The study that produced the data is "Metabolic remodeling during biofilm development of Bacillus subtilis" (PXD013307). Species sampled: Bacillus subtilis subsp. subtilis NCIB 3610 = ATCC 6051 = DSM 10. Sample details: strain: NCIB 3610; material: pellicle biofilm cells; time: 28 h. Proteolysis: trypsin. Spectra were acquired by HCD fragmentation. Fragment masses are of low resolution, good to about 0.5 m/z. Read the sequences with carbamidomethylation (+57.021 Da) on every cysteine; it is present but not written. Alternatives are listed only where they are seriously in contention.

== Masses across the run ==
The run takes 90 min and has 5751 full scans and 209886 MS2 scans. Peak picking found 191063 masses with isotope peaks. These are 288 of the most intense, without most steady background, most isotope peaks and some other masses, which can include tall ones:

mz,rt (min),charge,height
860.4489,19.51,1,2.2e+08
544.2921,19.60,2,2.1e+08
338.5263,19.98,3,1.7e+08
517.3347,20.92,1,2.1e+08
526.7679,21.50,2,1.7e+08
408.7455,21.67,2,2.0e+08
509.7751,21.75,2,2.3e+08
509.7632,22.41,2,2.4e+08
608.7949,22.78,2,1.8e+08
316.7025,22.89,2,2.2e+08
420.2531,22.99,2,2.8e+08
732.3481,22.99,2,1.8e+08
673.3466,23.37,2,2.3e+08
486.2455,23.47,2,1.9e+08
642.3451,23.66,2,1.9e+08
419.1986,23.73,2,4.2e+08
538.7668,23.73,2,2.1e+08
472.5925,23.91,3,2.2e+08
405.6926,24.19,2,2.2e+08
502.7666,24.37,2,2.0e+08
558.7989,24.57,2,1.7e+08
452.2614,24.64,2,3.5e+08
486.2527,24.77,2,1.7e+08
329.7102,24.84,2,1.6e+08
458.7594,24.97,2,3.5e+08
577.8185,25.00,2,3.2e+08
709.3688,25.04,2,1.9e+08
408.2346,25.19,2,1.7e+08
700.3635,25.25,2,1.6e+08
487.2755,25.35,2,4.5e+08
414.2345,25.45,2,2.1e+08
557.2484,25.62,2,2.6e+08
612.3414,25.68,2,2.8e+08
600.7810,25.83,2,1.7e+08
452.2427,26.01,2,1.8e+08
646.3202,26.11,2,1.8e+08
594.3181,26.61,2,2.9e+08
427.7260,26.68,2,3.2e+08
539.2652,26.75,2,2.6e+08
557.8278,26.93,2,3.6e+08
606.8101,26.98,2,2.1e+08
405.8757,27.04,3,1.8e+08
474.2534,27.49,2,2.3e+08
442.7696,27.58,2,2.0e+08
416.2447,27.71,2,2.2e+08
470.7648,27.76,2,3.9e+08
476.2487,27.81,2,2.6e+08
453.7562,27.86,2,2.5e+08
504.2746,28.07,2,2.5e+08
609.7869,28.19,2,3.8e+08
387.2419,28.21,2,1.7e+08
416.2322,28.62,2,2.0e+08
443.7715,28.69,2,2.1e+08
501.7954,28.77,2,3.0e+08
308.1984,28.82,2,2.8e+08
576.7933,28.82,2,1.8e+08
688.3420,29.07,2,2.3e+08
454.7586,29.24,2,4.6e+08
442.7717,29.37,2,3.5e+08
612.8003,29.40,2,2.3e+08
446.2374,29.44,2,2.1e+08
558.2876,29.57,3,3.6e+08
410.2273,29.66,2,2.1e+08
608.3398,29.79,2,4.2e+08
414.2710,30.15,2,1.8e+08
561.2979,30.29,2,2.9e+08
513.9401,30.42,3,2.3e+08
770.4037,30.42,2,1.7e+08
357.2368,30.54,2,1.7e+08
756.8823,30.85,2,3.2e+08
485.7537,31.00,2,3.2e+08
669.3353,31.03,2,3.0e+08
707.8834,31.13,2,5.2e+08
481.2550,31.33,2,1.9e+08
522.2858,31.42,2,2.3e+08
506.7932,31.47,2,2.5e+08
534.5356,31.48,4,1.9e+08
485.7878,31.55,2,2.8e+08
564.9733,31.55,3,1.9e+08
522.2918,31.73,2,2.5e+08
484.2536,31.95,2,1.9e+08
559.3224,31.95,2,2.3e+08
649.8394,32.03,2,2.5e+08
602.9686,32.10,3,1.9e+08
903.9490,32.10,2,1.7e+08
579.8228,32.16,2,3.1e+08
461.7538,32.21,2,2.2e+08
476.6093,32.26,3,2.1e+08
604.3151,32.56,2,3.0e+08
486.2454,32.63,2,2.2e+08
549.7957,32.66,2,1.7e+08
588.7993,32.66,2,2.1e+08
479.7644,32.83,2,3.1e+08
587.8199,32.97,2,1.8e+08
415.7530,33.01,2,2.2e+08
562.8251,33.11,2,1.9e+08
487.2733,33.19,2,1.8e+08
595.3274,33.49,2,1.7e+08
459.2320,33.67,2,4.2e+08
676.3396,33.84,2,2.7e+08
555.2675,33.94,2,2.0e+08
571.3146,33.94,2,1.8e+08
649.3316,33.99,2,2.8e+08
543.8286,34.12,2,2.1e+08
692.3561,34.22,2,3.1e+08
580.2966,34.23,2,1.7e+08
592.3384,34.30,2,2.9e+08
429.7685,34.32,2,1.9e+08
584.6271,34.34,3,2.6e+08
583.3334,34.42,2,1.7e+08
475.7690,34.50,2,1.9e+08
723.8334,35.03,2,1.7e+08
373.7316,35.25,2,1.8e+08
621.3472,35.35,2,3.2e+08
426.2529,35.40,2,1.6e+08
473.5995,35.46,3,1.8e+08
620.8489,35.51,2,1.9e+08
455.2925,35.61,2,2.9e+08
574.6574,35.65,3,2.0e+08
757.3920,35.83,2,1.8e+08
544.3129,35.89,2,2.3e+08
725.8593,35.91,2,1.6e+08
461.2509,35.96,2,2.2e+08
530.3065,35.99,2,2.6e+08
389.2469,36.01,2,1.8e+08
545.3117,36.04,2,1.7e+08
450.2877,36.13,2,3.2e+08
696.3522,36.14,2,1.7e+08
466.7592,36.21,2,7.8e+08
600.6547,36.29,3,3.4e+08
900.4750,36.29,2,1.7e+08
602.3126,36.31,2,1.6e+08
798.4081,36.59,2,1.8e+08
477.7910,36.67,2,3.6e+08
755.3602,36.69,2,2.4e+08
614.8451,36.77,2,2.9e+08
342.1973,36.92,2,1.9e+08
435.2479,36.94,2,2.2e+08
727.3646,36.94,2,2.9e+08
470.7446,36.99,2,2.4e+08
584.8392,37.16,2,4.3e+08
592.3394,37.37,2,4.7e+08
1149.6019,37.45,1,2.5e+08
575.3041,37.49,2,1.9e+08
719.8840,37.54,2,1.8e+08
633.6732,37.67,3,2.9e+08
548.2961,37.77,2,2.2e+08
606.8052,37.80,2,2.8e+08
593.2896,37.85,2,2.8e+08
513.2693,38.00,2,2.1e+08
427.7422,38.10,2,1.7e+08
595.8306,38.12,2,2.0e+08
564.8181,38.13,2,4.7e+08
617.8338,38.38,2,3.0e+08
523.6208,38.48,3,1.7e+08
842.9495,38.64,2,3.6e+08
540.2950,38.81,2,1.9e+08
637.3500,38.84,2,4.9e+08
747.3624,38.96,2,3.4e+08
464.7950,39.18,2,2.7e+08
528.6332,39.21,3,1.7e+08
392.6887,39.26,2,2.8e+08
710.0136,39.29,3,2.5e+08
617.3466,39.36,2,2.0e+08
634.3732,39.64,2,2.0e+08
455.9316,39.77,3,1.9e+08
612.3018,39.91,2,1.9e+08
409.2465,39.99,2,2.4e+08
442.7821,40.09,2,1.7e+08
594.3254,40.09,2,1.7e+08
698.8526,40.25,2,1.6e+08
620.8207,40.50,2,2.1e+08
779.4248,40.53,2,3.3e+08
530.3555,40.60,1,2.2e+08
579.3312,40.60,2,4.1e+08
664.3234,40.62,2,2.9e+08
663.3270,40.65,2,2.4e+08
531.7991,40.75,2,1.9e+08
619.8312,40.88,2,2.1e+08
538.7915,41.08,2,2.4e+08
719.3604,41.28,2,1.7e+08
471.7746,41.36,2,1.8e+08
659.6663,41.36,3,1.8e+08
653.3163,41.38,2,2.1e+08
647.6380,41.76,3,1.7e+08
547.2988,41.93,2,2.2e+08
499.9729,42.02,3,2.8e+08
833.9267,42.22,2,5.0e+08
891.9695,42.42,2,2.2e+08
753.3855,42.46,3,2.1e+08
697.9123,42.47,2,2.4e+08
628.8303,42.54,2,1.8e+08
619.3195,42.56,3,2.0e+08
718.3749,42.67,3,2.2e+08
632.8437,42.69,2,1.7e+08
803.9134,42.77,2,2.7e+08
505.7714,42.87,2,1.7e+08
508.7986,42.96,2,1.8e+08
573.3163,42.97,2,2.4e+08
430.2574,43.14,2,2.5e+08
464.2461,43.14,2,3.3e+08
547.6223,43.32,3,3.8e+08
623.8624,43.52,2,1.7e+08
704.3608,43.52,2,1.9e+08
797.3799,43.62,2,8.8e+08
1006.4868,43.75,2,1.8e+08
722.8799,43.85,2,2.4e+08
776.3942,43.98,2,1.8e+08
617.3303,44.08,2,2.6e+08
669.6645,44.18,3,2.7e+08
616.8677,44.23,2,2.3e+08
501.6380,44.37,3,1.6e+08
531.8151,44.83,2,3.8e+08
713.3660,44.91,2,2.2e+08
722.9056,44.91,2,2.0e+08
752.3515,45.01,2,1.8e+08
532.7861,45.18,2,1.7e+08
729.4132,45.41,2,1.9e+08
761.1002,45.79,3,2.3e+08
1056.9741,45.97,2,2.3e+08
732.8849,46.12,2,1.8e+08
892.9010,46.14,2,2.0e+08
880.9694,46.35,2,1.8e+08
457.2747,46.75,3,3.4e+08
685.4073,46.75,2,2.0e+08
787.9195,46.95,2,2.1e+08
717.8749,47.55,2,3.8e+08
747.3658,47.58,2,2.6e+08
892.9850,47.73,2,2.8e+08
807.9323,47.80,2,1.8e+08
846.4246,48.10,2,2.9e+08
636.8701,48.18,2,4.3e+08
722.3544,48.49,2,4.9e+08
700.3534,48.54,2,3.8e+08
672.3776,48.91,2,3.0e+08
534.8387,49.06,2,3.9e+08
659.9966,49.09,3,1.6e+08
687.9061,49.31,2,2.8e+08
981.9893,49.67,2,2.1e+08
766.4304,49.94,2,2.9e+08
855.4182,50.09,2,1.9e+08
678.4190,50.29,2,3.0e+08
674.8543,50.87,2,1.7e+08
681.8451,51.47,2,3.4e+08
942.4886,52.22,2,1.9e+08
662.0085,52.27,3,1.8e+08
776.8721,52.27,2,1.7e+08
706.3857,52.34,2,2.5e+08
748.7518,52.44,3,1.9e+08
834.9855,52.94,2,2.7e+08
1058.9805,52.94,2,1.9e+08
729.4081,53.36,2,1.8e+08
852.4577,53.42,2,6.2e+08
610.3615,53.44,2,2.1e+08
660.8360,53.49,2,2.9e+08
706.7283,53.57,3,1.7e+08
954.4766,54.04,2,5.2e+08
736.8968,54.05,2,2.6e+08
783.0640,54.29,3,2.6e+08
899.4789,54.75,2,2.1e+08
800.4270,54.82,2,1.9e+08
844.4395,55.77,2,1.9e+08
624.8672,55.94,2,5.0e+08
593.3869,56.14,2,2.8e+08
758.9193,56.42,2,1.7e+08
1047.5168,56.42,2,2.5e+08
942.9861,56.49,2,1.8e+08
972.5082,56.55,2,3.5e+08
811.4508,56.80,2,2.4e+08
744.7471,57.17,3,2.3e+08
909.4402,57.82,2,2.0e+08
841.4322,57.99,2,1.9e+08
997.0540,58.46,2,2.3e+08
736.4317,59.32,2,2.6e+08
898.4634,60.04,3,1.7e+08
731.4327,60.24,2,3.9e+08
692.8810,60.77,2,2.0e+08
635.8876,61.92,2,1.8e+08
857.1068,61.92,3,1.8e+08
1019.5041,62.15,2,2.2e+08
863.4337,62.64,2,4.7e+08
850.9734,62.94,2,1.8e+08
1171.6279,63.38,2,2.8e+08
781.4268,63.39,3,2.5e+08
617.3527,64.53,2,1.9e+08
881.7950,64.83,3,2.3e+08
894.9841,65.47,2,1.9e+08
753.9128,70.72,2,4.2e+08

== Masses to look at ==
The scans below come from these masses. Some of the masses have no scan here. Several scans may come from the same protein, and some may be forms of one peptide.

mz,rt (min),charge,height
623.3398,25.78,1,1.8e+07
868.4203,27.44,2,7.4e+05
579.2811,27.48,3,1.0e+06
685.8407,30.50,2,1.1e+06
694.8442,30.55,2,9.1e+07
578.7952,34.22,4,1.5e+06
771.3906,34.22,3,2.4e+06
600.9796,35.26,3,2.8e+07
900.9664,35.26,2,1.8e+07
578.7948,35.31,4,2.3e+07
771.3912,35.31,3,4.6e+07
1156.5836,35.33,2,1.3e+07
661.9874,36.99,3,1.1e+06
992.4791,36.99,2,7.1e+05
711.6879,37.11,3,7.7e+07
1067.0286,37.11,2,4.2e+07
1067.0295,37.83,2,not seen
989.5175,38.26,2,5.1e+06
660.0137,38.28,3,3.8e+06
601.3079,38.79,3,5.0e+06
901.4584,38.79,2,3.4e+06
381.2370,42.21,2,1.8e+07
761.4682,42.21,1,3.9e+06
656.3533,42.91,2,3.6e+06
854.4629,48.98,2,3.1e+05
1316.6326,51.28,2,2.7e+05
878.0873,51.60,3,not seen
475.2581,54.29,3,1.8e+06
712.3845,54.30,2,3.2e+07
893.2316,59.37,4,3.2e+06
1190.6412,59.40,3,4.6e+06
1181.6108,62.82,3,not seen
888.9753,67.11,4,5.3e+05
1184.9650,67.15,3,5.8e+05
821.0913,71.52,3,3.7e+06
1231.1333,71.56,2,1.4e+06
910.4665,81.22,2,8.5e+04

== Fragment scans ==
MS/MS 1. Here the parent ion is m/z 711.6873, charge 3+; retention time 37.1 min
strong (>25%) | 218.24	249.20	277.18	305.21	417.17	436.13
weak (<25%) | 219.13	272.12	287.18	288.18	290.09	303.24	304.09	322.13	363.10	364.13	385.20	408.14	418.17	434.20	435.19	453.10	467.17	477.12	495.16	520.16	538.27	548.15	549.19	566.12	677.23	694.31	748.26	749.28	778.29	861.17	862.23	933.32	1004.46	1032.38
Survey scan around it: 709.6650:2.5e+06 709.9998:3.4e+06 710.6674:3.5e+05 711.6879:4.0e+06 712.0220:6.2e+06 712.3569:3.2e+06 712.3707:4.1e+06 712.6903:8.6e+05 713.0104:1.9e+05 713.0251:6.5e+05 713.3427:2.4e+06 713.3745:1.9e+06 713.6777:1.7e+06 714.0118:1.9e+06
Explained peaks: y2 +LR at 288.18 | y6 at 748.26 | b10²⁺ at 566.12 | y3-H2O at 385.20
What it could be: {"KPEQEQAYGVAAITDEDLR": "90%"}
From: D-alanine aminotransferase (dat, O07597)

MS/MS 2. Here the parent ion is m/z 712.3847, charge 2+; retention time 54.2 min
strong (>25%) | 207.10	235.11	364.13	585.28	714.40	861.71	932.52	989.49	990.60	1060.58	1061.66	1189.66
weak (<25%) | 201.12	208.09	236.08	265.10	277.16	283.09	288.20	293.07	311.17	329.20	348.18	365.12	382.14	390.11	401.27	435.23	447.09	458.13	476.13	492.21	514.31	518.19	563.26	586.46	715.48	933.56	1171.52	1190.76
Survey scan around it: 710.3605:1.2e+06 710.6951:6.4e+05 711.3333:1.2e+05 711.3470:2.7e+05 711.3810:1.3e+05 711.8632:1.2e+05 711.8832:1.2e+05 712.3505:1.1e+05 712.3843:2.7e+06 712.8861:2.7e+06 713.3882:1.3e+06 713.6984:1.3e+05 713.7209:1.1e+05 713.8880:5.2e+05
Explained peaks: y2 +LR at 288.20 | y3 +L at 401.27 | y4 +I at 514.31 | y5 +A at 585.28 | y6 +E at 714.40 | y7 +F at 861.71 | y8 +A at 932.52 | y9 +G at 989.49 | y10 +A at 1060.58 | y11 +E at 1189.66 | b2 +AY at 235.11 | b3 +E at 364.13 | b4 +A at 435.23 | b5 +G at 492.21 | b6 +A at 563.26 | y11-H2O at 1171.52 | a2 at 207.10 | b3 iso1 at 365.12 | y5 iso1 at 586.46 | y6 iso1 at 715.48 | y8 iso1 at 933.56 | y9 iso1 at 990.60 | y10 iso1 at 1061.66 | y11 iso1 at 1190.76
What it could be: {"AYEAGAFEAILLR": "99%"}
From: D-alanine aminotransferase (dat, O07597)

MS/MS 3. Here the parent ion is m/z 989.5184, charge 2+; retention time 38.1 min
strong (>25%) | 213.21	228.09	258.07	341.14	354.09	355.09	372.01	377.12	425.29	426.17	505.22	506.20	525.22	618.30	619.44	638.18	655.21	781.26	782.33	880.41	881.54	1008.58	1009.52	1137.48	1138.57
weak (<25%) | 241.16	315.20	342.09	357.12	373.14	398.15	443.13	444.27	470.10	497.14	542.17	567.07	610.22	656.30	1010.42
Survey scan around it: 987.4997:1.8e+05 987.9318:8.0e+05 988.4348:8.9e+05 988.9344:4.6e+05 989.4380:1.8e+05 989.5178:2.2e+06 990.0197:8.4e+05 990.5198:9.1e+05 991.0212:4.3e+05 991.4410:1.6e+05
Explained peaks: y3 +TTR at 377.12 | y4 +Q at 505.22 | y5 +I at 618.30 | y6 +Y at 781.26 | y7 +V at 880.41 | y9 +GA at 1008.58 | y10 +E at 1137.48 | b2 +LV at 213.21 | b3 +Q at 341.14 | b4 +E at 470.10 | b6 +NA at 655.21 | b5-NH3 at 567.07 | b6-NH3 at 638.18 | y4 iso1 at 506.20 | b6 iso1 at 656.30 | y9 iso1 at 1009.52
What it could be: {"LVQENAVSEGAVYIQTTR": "99%"}
From: D-alanine aminotransferase (dat, O07597)

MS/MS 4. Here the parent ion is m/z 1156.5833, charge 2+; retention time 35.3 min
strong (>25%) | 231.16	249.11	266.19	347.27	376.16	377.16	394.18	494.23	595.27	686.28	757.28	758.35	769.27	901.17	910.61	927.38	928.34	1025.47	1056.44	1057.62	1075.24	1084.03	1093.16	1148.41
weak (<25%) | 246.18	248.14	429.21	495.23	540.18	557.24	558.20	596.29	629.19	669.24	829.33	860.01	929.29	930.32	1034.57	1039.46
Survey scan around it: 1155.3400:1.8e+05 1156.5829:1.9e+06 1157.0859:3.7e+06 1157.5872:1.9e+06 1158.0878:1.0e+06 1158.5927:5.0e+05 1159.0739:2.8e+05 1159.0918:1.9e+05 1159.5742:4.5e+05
Explained peaks: y2 +VK at 246.18 | y3 +T at 347.27 | y4 +F at 494.23 | y5 +T at 595.27 | y6 +Y at 758.35 | y7 +A at 829.33 | b2 +KH at 266.19 | b3 +Q at 394.18 | b4 +Y at 557.24 | b5 +E at 686.28 | b6 +A at 757.28 | b8 +GL at 927.38 | b9 +E at 1056.44 | b2-H2O at 248.14 | b2-NH3 at 249.11 | b3-H2O at 376.16 | b3-NH3 at 377.16 | b4-NH3 at 540.18 | b5-NH3 at 669.24 | b9-NH3 at 1039.46 | y5 iso1 at 596.29
What it could be: {"KHQYEAGLEPQTTAYTFTVK": "99%"}
From: D-alanine aminotransferase (dat, O07597)

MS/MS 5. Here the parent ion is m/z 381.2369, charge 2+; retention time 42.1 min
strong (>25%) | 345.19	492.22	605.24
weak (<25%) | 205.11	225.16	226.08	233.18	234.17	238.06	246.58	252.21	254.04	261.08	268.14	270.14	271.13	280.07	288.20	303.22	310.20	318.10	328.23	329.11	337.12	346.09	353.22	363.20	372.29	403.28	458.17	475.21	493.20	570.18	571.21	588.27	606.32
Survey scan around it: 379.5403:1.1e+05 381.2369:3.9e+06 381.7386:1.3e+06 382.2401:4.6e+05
Explained peaks: y2 +LR at 288.20 | y3 +G at 345.19 | y4 +F at 492.22 | y5 +L at 605.24 | y5²⁺ at 303.22 | y3-NH3 at 328.23 | y4-NH3 at 475.21 | y5-NH3 at 588.27 | b3-H2O at 252.21 | parent-H2O²⁺ at 372.29 | y4 iso1 at 493.20 | y5 iso1 at 606.32
What it could be: {"GVLFGLR": "99%"}
From: D-alanine aminotransferase (dat, O07597)

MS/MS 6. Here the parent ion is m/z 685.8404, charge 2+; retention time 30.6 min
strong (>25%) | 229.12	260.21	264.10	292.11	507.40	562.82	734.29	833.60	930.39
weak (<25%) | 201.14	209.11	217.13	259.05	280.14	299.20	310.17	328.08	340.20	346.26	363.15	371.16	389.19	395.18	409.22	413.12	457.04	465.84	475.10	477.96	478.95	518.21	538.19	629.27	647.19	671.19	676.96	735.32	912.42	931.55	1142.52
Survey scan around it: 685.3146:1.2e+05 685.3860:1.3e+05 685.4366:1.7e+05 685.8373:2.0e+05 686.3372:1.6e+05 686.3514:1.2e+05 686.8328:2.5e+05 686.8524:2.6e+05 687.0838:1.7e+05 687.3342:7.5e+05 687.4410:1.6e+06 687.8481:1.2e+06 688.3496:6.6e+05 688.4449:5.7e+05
Explained peaks: y2 +LK at 260.21 | y3 +E at 389.19 | y4 +E at 518.21 | y5 +E at 647.19 | y6 +S at 734.29 | y7 +V at 833.60 | y8 +P at 930.39 | y8²⁺ at 465.84 | y9²⁺ +T[-18.0106] at 507.40 | y10 +E at 1142.52 | b2 +LD at 229.12 | b5 +ET[-18.0106]P at 538.19 | y3-H2O at 371.16 | y8-H2O at 912.42 | b3-H2O at 340.20 | a2 at 201.14 | a4 at 413.12 | y5-H2O or y11²⁺ at 629.27 | parent-H2O²⁺ at 676.96 | y6 iso1 at 735.32 | y8 iso1 at 931.55
What it could be: {"LDET[-18.0106]PVSEEELK": "55%", "LDE[-18.0106]TPVSEEELK": "30%"}
From: D-alanine aminotransferase (dat, O07597)

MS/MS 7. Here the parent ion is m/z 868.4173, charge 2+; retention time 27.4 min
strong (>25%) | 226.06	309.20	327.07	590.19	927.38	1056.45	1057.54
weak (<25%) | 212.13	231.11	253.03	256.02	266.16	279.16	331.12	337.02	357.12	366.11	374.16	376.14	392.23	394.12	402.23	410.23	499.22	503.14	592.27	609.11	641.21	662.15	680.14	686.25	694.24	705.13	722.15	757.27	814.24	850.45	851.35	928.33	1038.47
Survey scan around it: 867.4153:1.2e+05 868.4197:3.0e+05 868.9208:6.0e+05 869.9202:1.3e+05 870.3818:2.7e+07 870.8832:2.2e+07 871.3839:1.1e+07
Compared with scan 4, the neutral mass is about 576.33 Da lighter. Shared peaks include that scan's b2, b3, b5, b6, b8 and b9. Shifted by that mass: scan 4's y7 to 253.03 (y2 here).
Explained peaks: y2 +AY at 253.03 | y6 at 680.14 | b2 +KH at 266.16 | b3 +Q at 394.12 | b5 +YE at 686.25 | b6 +A at 757.27 | b7 +G at 814.24 | b8 +L at 927.38 | b9 +E at 1056.45 | b3-H2O at 376.14 | b9-H2O at 1038.47 | a3 at 366.11 | b8 iso1 at 928.33 | b9 iso1 at 1057.54
What it could be: {"KHQYEAGLEPQTTAY": "99%"}
From: D-alanine aminotransferase (dat, O07597)

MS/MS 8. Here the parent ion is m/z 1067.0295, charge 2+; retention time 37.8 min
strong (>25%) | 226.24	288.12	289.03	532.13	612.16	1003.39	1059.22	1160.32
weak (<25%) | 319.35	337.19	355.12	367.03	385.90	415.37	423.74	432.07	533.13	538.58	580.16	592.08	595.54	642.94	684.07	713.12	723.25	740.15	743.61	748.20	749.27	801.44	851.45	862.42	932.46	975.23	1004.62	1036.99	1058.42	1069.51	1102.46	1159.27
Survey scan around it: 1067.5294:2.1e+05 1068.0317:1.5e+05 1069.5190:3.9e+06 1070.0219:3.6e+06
Explained peaks: y2 +LR at 288.12 | y4 +ED at 532.13 | y6 +TD at 748.20 | y8 +AI at 932.46 | y9 +A at 1003.39 | y10 +V at 1102.46 | y11²⁺ +G at 580.16 | b3 +KPE at 355.12 | b5 +QE at 612.16 | b6 +Q at 740.15 | b15²⁺ at 801.44 | b6-NH3 at 723.25 | y4 iso1 at 533.13 | y6 iso1 at 749.27
What it could be: {"KPEQEQAYGVAAITDEDLR": "99%"}
From: D-alanine aminotransferase (dat, O07597)

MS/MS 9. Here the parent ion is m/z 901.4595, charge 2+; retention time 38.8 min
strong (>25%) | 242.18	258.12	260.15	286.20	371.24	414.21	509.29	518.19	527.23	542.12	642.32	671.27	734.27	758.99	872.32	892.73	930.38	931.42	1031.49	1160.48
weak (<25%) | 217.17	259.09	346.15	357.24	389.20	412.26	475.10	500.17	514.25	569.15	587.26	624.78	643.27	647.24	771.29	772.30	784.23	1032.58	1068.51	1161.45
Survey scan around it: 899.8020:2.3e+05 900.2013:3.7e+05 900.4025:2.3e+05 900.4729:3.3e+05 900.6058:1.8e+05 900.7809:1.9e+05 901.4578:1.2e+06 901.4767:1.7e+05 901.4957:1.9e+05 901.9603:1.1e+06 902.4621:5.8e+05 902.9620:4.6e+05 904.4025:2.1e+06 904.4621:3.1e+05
Explained peaks: y2 +LK at 260.15 | y3 +E at 389.20 | y4 +E at 518.19 | y5 +E at 647.24 | y6 +S at 734.27 | y8 +PV at 930.38 | y9 +T at 1031.49 | y10 +E at 1160.48 | y13²⁺ +KLD at 758.99 | b3 +N[+0.9840]GI at 286.20 | b4 +K at 414.21 | b5 +L at 527.23 | b6 +D at 642.32 | b7 +E at 771.29 | b8 +T at 872.32 | b10 +PV at 1068.51 | y2-H2O at 242.18 | y4-H2O at 500.17 | b5-H2O at 509.29 | a3 at 258.12 | parent-H2O²⁺ at 892.73 | b6 iso1 at 643.27 | y8 iso1 at 931.42 | y9 iso1 at 1032.58 | y10 iso1 at 1161.45
What it could be: {"N[+0.9840]GIKLDETPVSEEELK": "98%"}
From: D-alanine aminotransferase (dat, O07597)

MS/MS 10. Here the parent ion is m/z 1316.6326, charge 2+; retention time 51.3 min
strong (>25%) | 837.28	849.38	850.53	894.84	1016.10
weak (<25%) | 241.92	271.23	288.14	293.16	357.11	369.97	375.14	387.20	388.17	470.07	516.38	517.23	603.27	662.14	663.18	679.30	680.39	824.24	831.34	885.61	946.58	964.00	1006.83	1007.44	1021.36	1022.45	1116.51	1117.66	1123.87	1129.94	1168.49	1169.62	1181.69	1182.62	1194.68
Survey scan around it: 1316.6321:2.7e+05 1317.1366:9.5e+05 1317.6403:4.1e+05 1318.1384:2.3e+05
Explained peaks: y3 +VIR at 387.20 | y4 +E at 516.38 | y5 +Y at 679.30 | y7 +GI at 849.38 | y9 +GD at 1021.36 | y10 +F at 1168.49 | y14²⁺ at 837.28 | y15²⁺ +D at 894.84 | b4 at 375.14 | b6 +ID at 603.27 | b10 at 1116.51 | y7-H2O at 831.34 | b4-H2O at 357.11 | y2 or b3 at 288.14 | y3 iso1 at 388.17 | y5 iso1 at 680.39 | y9 iso1 at 1022.45 | y10 iso1 at 1169.62
What it could be: {"SEASIDLEDRGYQFGDGIYEVIR": "99%"}
From: D-alanine aminotransferase (dat, O07597)

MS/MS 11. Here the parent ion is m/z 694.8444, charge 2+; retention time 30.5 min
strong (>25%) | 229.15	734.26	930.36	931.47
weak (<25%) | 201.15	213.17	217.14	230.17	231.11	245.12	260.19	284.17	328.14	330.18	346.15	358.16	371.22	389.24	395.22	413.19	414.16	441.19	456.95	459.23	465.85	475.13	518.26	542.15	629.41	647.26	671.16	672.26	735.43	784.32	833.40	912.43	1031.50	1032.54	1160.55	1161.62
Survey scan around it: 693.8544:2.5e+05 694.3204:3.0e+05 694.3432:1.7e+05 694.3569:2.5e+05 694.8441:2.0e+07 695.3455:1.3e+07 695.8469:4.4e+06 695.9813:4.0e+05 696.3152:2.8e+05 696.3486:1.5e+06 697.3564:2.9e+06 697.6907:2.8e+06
Against scan 9, this peptide measures about 413.23 Da lighter. Shared peaks include scan 9's y2, y3, y4, y5, y6, y8, y9 and y10. Moved by the same mass: that scan's b6 to 229.15 (b2 here), b7 to 358.16 (b3 here), b8 to 459.23 (b4 here).
Explained peaks: y2 +LK at 260.19 | y3 +E at 389.24 | y4 +E at 518.26 | y5 +E at 647.26 | y6 +S at 734.26 | y7 +V at 833.40 | y8 +P at 930.36 | y8²⁺ at 465.85 | y9 +T at 1031.50 | y10 +E at 1160.55 | b2 +LD at 229.15 | b3 +E at 358.16 | b4 +T at 459.23 | y3-H2O at 371.22 | y8-H2O at 912.43 | b4-H2O at 441.19 | a2 at 201.15 | a3 at 330.18 | y6 iso1 at 735.43 | y8 iso1 at 931.47 | y9 iso1 at 1032.54 | y10 iso1 at 1161.62
What it could be: {"LDETPVSEEELK": "99%"}
From: D-alanine aminotransferase (dat, O07597)

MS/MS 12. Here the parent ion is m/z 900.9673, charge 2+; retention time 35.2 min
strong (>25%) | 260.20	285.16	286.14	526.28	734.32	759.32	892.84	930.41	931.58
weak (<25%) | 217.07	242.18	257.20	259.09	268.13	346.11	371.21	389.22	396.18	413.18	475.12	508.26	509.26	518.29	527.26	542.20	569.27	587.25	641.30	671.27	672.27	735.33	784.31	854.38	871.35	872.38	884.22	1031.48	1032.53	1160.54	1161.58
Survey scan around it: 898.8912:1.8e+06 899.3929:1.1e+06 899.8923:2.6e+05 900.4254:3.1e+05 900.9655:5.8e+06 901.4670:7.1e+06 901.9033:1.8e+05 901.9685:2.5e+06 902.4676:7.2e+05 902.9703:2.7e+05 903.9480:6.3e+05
Against scan 9, the neutral mass is about 0.98 Da lighter. The peaks in common include scan 9's y2, y3, y4, y6, y8, y9, y10 and y13²⁺.
Explained peaks: y2 +LK at 260.20 | y3 +E at 389.22 | y4 +E at 518.29 | y6 +SE at 734.32 | y8 +PV at 930.41 | y9 +T at 1031.48 | y10 +E at 1160.54 | y13²⁺ +KLD at 759.32 | b3 +NGI at 285.16 | b4 +K at 413.18 | b5 +L at 526.28 | b6 +D at 641.30 | b8 +ET at 871.35 | y2-H2O at 242.18 | y3-H2O at 371.21 | b3-NH3 at 268.13 | b4-NH3 at 396.18 | b5-H2O at 508.26 | b5-NH3 at 509.26 | b8-NH3 at 854.38 | a3 at 257.20 | parent-NH3²⁺ at 892.84
What it could be: {"NGIKLDETPVSEEELK": "99%"}
From: D-alanine aminotransferase (dat, O07597)

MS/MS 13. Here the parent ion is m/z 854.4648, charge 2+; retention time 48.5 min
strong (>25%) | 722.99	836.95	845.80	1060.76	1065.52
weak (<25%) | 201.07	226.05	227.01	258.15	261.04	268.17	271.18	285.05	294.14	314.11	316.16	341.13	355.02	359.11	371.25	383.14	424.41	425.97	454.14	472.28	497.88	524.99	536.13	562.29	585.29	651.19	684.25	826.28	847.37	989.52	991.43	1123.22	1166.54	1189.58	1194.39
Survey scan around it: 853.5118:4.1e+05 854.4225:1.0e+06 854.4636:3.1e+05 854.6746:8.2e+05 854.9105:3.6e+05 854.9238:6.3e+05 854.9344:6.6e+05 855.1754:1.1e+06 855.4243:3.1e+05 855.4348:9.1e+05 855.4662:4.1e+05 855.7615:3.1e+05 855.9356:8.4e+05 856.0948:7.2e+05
Against scan 2, this peptide measures about 284.16 Da heavier. The peaks in common include scan 2's y5, y9 and y11. Shifted by that mass: scan 2's b6 to 847.37 (b8 here).
Explained peaks: y5 at 585.29 | y9 at 989.52 | y11 +EA at 1189.58 | b2 +QR at 285.05 | b8 at 847.37 | b9²⁺ +F at 497.88 | b10²⁺ +E at 562.29 | b11 +A at 1194.39 | y2-NH3 at 271.18 | y3-H2O at 383.14 | b2-NH3 at 268.17 | parent-H2O²⁺ at 845.80
What it could be: {"QRAYEAGAFEAILLR": "99%"}
From: D-alanine aminotransferase (dat, O07597)

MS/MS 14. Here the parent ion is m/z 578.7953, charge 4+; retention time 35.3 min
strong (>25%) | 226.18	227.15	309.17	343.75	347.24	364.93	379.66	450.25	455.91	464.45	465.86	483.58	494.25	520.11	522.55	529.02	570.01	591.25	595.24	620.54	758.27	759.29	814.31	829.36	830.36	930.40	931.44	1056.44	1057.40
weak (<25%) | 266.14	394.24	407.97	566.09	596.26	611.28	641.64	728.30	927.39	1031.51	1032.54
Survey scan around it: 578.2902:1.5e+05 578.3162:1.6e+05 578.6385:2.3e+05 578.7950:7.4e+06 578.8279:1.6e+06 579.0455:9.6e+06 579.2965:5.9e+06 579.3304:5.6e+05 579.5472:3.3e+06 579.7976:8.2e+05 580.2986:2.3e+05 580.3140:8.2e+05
The same neutral mass as scan 4, in a different charge state and at about the same time. The peaks in common include that scan's b3, b8, b9, y3, y4, y5, y6 and y7.
Explained peaks: y3 +TVK at 347.24 | y4 +F at 494.25 | y5 +T at 595.24 | y6 +Y at 758.27 | y7 +A at 829.36 | y8 +T at 930.40 | y8²⁺ at 465.86 | y9 +T at 1031.51 | b2 +KH at 266.14 | b3 +Q at 394.24 | b5²⁺ +YE at 343.75 | b7 +AG at 814.31 | b8 +L at 927.39 | b8²⁺ at 464.45 | b9 +E at 1056.44 | b9²⁺ at 529.02 | b11²⁺ +PQ at 641.64 | y6²⁺ or b6²⁺ at 379.66 | y5 iso1 at 596.26 | y6 iso1 at 759.29 | y7 iso1 at 830.36 | y8 iso1 at 931.44
What it could be: {"KHQYEAGLEPQTTAYTFTVK": "99%"}
From: D-alanine aminotransferase (dat, O07597)

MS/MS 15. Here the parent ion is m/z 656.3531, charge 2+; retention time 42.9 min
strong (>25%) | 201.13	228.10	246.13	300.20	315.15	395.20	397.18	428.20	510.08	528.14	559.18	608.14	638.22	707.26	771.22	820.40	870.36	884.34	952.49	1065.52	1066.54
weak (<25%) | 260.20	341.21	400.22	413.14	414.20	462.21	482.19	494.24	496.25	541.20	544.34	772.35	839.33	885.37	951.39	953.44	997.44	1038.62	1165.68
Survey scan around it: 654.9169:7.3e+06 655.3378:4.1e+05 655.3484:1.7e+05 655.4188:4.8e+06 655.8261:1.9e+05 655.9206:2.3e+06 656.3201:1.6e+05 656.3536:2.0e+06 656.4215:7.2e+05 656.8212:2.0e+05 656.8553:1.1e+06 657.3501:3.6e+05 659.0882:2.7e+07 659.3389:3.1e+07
Explained peaks: y3 +M[+15.9949]TK at 395.20 | y4 +V at 494.24 | y5 +N at 608.14 | y6 +Y at 771.22 | y7 +L at 884.34 | y8 +L at 997.44 | b2 +SL at 201.13 | b3 +N at 315.15 | b4 +L at 428.20 | b5 +L at 541.20 | b10 at 1165.68 | a4 at 400.22 | y6 iso1 at 772.35 | y7 iso1 at 885.37
What it could be: {"SLNLLYNVM[+15.9949]TK": "99%"}
From: D-alanine aminotransferase (dat, O07597)

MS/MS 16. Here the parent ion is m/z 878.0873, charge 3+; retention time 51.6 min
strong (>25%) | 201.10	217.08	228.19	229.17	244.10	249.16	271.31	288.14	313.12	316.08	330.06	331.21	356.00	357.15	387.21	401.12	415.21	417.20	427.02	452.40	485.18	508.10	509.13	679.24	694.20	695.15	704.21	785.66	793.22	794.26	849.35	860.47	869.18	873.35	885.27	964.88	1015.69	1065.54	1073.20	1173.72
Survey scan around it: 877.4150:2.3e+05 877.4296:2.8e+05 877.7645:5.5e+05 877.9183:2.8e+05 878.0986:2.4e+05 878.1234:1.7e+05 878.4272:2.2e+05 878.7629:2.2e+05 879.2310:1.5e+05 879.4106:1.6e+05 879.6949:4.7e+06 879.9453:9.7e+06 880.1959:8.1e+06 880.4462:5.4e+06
The same neutral mass as scan 10, in a different charge state and at about the same time. Shared peaks include that scan's y3, y5 and y7.
Explained peaks: y3 +VIR at 387.21 | y5 +YE at 679.24 | y7 +GI at 849.35 | y17²⁺ at 1015.69 | y18²⁺ +D at 1073.20 | b2 +SE at 217.08 | y2 or b3 at 288.14
What it could be: {"SEASIDLEDRGYQFGDGIYEVIR": "90%"}
From: D-alanine aminotransferase (dat, O07597)

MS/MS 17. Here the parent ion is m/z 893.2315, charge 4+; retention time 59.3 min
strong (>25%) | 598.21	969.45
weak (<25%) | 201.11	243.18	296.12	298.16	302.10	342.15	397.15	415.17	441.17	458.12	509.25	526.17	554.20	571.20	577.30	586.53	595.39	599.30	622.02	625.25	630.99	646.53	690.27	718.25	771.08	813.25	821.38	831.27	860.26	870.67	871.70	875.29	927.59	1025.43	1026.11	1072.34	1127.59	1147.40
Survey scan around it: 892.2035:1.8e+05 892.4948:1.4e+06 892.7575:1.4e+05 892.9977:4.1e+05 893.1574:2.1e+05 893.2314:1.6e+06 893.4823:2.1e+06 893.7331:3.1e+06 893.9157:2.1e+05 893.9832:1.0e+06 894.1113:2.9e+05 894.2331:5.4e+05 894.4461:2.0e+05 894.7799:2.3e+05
Explained peaks: y6 at 598.21 | y10 at 927.59 | y12 +SI at 1127.59 | y16²⁺ at 771.08 | y17²⁺ +T at 821.38 | y20²⁺ +PVV at 969.45 | y20³⁺ at 646.53 | y21²⁺ +I at 1025.43 | b4 at 458.12 | b5 +I at 571.20 | b6 +F at 718.25 | b7 +I at 831.27 | b20²⁺ at 1072.34 | b4-NH3 at 441.17 | b5-NH3 at 554.20 | a6 at 690.27 | y9 or y18²⁺ at 870.67 | y6 iso1 at 599.30
What it could be: {"QAEEIFISSTTAEIIPVVTLDGQSIGSGKPGPVTK": "90%"}
From: D-alanine aminotransferase (dat, O07597)

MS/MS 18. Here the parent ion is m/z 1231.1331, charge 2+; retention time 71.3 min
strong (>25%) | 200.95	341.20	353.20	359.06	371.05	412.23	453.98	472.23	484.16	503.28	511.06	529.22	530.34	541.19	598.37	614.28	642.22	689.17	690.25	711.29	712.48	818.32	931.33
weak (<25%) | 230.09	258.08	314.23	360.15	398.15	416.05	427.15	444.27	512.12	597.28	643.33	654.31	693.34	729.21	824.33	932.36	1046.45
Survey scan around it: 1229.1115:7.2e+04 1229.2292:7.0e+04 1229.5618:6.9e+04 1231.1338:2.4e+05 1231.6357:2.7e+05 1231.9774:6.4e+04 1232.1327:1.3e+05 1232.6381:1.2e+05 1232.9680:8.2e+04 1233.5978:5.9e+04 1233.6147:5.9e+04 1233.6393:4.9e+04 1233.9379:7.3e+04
Explained peaks: y4 at 503.28 | y5 +W at 689.17 | y6 +E at 818.32 | y7 +L at 931.33 | y8 +D at 1046.45 | b3 +SAA at 230.09 | b4 +E at 359.06 | b5 +I at 472.23 | b6 +G at 529.22 | b7 +I at 642.22 | b8 +S at 729.21 | y2-NH3 at 258.08 | y3-NH3 at 371.05 | b4-H2O at 341.20 | b6-H2O at 511.06 | b8-H2O at 711.29 | b9-H2O at 824.33 | a5 at 444.27 | a7 at 614.28 | b4 iso1 at 360.15 | b6-H2O iso1 at 512.12 | b6 iso1 at 530.34 | b7 iso1 at 643.33 | b8-H2O iso1 at 712.48 | y7 iso1 at 932.36
What it could be: {"SAAEIGISLPFSIEDLEWDLQK": "99%"}
From: D-alanine aminotransferase (dat, O07597)

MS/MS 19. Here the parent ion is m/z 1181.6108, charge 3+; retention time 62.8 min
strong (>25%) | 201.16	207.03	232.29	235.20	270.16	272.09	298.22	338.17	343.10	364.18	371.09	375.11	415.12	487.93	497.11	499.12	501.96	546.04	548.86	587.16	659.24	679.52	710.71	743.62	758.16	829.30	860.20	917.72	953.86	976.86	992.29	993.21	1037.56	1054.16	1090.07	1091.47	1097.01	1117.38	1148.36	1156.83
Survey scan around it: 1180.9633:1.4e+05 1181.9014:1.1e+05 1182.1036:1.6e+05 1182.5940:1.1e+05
Explained peaks: y3 +TVR at 375.11 | y5 +NG at 546.04 | y6 +I at 659.24 | y7 +V at 758.16 | y8 +A at 829.30 | y9 +Y at 992.29 | y10 +V at 1091.47 | b3 +AYE at 364.18 | a2 at 207.03 | y4-NH3 or y8²⁺ at 415.12
What it could be: {"AYEAGAFEAILLRDGVVTEGTSSNVYAVINGTVR": "90%"}
From: D-alanine aminotransferase (dat, O07597)

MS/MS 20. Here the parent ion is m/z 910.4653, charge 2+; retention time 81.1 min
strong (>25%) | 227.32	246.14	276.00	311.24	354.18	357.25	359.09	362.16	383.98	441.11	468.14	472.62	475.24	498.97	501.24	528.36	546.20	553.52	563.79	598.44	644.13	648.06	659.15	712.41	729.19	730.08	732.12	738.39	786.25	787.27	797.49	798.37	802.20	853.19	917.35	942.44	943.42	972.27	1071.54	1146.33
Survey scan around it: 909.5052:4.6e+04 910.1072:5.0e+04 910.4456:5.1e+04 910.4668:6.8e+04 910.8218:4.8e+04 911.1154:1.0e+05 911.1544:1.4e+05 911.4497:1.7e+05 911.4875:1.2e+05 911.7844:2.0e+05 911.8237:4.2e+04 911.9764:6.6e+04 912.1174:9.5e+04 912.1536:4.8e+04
Explained peaks: b4 at 441.11 | b6 +AF at 659.15
What it could be: {"QLQAAFQESIQQAASIS": "45%"}
From: D-alanine aminotransferase (dat, O07597), if the peptide is right

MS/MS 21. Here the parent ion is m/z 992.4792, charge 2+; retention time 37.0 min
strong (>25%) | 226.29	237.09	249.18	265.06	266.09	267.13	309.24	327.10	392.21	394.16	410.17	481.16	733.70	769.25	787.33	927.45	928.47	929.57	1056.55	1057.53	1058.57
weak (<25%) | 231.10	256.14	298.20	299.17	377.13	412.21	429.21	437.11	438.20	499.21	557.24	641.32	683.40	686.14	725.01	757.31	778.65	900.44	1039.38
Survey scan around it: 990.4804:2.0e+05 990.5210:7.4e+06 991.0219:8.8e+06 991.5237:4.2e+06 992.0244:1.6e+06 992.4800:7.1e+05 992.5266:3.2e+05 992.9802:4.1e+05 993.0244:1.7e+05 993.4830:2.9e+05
Relative to scan 7, this peptide measures about 248.12 Da heavier. Shared peaks include scan 7's b2, b3, b6, b8 and b9. Moved by the same mass: scan 7's y6 to 928.47 (y8 here).
Explained peaks: y2 +TF at 267.13 | y8 at 928.47 | y9 +E at 1057.53 | b2 +KH at 266.09 | b3 +Q at 394.16 | b4 +Y at 557.24 | b6 +EA at 757.31 | b8 +GL at 927.45 | b9 +E at 1056.55 | b11²⁺ +PQ at 641.32 | y3-H2O at 412.21 | b3-NH3 at 377.13 | b2-NH3 or y2-H2O at 249.18 | b9-NH3 or y9-H2O at 1039.38 | y8 iso1 at 929.57 | y9 iso1 at 1058.57
What it could be: {"KHQYEAGLEPQTTAYTF": "99%"}
From: D-alanine aminotransferase (dat, O07597)

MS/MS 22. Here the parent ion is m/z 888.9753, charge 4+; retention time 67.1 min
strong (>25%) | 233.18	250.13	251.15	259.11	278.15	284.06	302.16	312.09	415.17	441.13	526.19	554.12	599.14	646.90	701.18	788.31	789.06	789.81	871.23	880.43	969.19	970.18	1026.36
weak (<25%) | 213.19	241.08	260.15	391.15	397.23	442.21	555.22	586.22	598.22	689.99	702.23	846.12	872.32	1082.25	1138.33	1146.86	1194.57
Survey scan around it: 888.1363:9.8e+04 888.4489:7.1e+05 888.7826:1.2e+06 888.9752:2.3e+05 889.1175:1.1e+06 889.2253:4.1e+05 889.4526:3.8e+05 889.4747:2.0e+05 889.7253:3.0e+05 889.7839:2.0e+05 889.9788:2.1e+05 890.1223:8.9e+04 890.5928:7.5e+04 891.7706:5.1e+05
Relative to scan 17, the neutral mass is about 17.02 Da lighter. Recurring here: that scan's y6 and y20²⁺. Shifted by that mass: scan 17's b4 to 441.13, b5 to 554.12, b6 to 701.18.
Explained peaks: y6 at 598.22 | y18²⁺ at 871.23 | y20²⁺ +PV at 969.19 | y22²⁺ +II at 1082.25 | y23²⁺ +E at 1146.86 | y24³⁺ +A at 788.31 | b3 +[-17.0265]-QAE at 312.09 | b4 +E at 441.13 | b5 +I at 554.12 | b6 +F at 701.18 | a3 at 284.06 | a5 at 526.19 | b4 iso1 at 442.21 | b5 iso1 at 555.22 | b6 iso1 at 702.23
What it could be: {"[-17.0265]-QAEEIFISSTTAEIIPVVTLDGQSIGSGKPGPVTK": "90%"}
From: D-alanine aminotransferase (dat, O07597)

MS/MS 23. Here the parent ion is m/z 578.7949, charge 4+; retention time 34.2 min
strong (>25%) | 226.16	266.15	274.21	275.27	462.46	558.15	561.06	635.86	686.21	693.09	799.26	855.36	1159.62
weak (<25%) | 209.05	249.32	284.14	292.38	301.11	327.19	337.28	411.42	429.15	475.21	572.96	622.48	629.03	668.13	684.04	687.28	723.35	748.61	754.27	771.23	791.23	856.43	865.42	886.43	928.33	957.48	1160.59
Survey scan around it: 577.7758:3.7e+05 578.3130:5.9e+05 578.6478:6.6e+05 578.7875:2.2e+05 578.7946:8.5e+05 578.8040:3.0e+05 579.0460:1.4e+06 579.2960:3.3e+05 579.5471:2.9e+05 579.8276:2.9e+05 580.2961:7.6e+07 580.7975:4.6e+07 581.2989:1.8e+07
Explained peaks: y4 at 475.21 | y5 +F at 622.48 | y6 +T at 723.35 | y7 +Y at 886.43 | y8 +A at 957.48 | y10 +TT at 1159.62 | y12²⁺ +PQ at 693.09 | y12³⁺ at 462.46 | b2 +HQ at 266.15 | b3 +Y at 429.15 | b4 +E at 558.15 | b6 +AG at 686.21 | b7 +L at 799.26 | b8 +E at 928.33 | y12-H2O²⁺ at 684.04 | b6-H2O at 668.13 | b5 or y17³⁺ at 629.03 | b6 iso1 at 687.28 | y10 iso1 at 1160.59
What it could be: {"HQYEAGLEPQTTAYTFTVKK": "99%"}
From: D-alanine aminotransferase (dat, O07597)

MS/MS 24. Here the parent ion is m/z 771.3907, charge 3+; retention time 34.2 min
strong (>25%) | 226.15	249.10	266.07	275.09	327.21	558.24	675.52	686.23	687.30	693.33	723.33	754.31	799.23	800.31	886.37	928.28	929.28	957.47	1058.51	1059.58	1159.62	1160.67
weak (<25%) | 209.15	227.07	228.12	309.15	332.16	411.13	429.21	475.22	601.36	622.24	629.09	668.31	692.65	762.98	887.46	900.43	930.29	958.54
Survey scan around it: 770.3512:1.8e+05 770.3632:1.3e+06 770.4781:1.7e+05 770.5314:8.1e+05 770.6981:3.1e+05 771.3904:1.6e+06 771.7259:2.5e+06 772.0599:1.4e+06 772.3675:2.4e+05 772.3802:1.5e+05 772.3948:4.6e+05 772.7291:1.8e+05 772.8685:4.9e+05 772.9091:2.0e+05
Same neutral mass as scan 23, at another charge and at about the same time. The peaks in common include scan 23's b8, y4, y5, y6, y7, y8, y10 and y12²⁺.
Explained peaks: y2 +KK at 275.09 | y4 +TV at 475.22 | y5 +F at 622.24 | y6 +T at 723.33 | y7 +Y at 886.37 | y8 +A at 957.47 | y9 +T at 1058.51 | y10 +T at 1159.62 | y12²⁺ +PQ at 693.33 | b2 +HQ at 266.07 | b3 +Y at 429.21 | b4 +E at 558.24 | b5 +A at 629.09 | b6 +G at 686.23 | b7 +L at 799.23 | b8 +E at 928.28 | b3-H2O at 411.13 | a8 at 900.43 | b6 iso1 at 687.30 | y7 iso1 at 887.46 | y8 iso1 at 958.54
What it could be: {"HQYEAGLEPQTTAYTFTVKK": "99%"}
From: D-alanine aminotransferase (dat, O07597)

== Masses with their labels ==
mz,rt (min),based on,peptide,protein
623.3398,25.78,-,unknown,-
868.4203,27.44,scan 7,KHQYEAGLEPQTTAY,dat
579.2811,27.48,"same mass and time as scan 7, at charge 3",KHQYEAGLEPQTTAY,dat
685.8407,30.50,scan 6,LDET[-18.0106]PVSEEELK (site uncertain),dat
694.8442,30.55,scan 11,LDETPVSEEELK,dat
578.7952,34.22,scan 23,HQYEAGLEPQTTAYTFTVKK,dat
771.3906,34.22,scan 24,HQYEAGLEPQTTAYTFTVKK,dat
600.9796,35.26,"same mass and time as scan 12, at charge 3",NGIKLDETPVSEEELK,dat
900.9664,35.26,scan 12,NGIKLDETPVSEEELK,dat
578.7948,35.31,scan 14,KHQYEAGLEPQTTAYTFTVK,dat
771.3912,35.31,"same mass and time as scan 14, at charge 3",KHQYEAGLEPQTTAYTFTVK,dat
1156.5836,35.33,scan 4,KHQYEAGLEPQTTAYTFTVK,dat
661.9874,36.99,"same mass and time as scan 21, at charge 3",KHQYEAGLEPQTTAYTF,dat
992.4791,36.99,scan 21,KHQYEAGLEPQTTAYTF,dat
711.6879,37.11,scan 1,KPEQEQAYGVAAITDEDLR,dat
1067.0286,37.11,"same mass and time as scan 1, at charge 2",KPEQEQAYGVAAITDEDLR,dat
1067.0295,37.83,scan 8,KPEQEQAYGVAAITDEDLR,dat
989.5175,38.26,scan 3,LVQENAVSEGAVYIQTTR,dat
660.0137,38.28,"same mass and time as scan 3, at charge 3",LVQENAVSEGAVYIQTTR,dat
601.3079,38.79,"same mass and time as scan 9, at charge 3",N[+0.9840]GIKLDETPVSEEELK,dat
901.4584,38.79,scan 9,N[+0.9840]GIKLDETPVSEEELK,dat
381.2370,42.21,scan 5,GVLFGLR,dat
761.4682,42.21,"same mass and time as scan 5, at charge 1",GVLFGLR,dat
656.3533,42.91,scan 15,SLNLLYNVM[+15.9949]TK,dat
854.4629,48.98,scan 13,QRAYEAGAFEAILLR,dat
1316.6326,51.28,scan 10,SEASIDLEDRGYQFGDGIYEVIR,dat
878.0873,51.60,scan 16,SEASIDLEDRGYQFGDGIYEVIR,dat
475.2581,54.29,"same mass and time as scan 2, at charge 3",AYEAGAFEAILLR,dat
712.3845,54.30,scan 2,AYEAGAFEAILLR,dat
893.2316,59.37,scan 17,QAEEIFISSTTAEIIPVVTLDGQSIGSGKPGPVTK,dat
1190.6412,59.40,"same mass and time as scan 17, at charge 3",QAEEIFISSTTAEIIPVVTLDGQSIGSGKPGPVTK,dat
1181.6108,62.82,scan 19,AYEAGAFEAILLRDGVVTEGTSSNVYAVINGTVR,dat
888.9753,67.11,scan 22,[-17.0265]-QAEEIFISSTTAEIIPVVTLDGQSIGSGKPGPVTK,dat
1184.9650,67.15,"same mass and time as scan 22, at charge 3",[-17.0265]-QAEEIFISSTTAEIIPVVTLDGQSIGSGKPGPVTK,dat
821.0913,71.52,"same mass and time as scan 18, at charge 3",SAAEIGISLPFSIEDLEWDLQK,dat
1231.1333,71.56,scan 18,SAAEIGISLPFSIEDLEWDLQK,dat
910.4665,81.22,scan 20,QLQAAFQESIQQAASIS (only a guess),"dat, if the peptide is right"

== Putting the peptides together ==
- Scans 1, 2, 3, 4, 5, 6, 7, 8, 9, 10, 11, 12, 13, 14, 15, 16, 17, 18, 19, 21, 22, 23 and 24: 16 peptides of D-alanine aminotransferase (dat, O07597). These scans cover residues 13-35, 39-45, 54-93, 99-137, 145-191 and 215-265 of its 282 residues. Scan 20 may belong here too.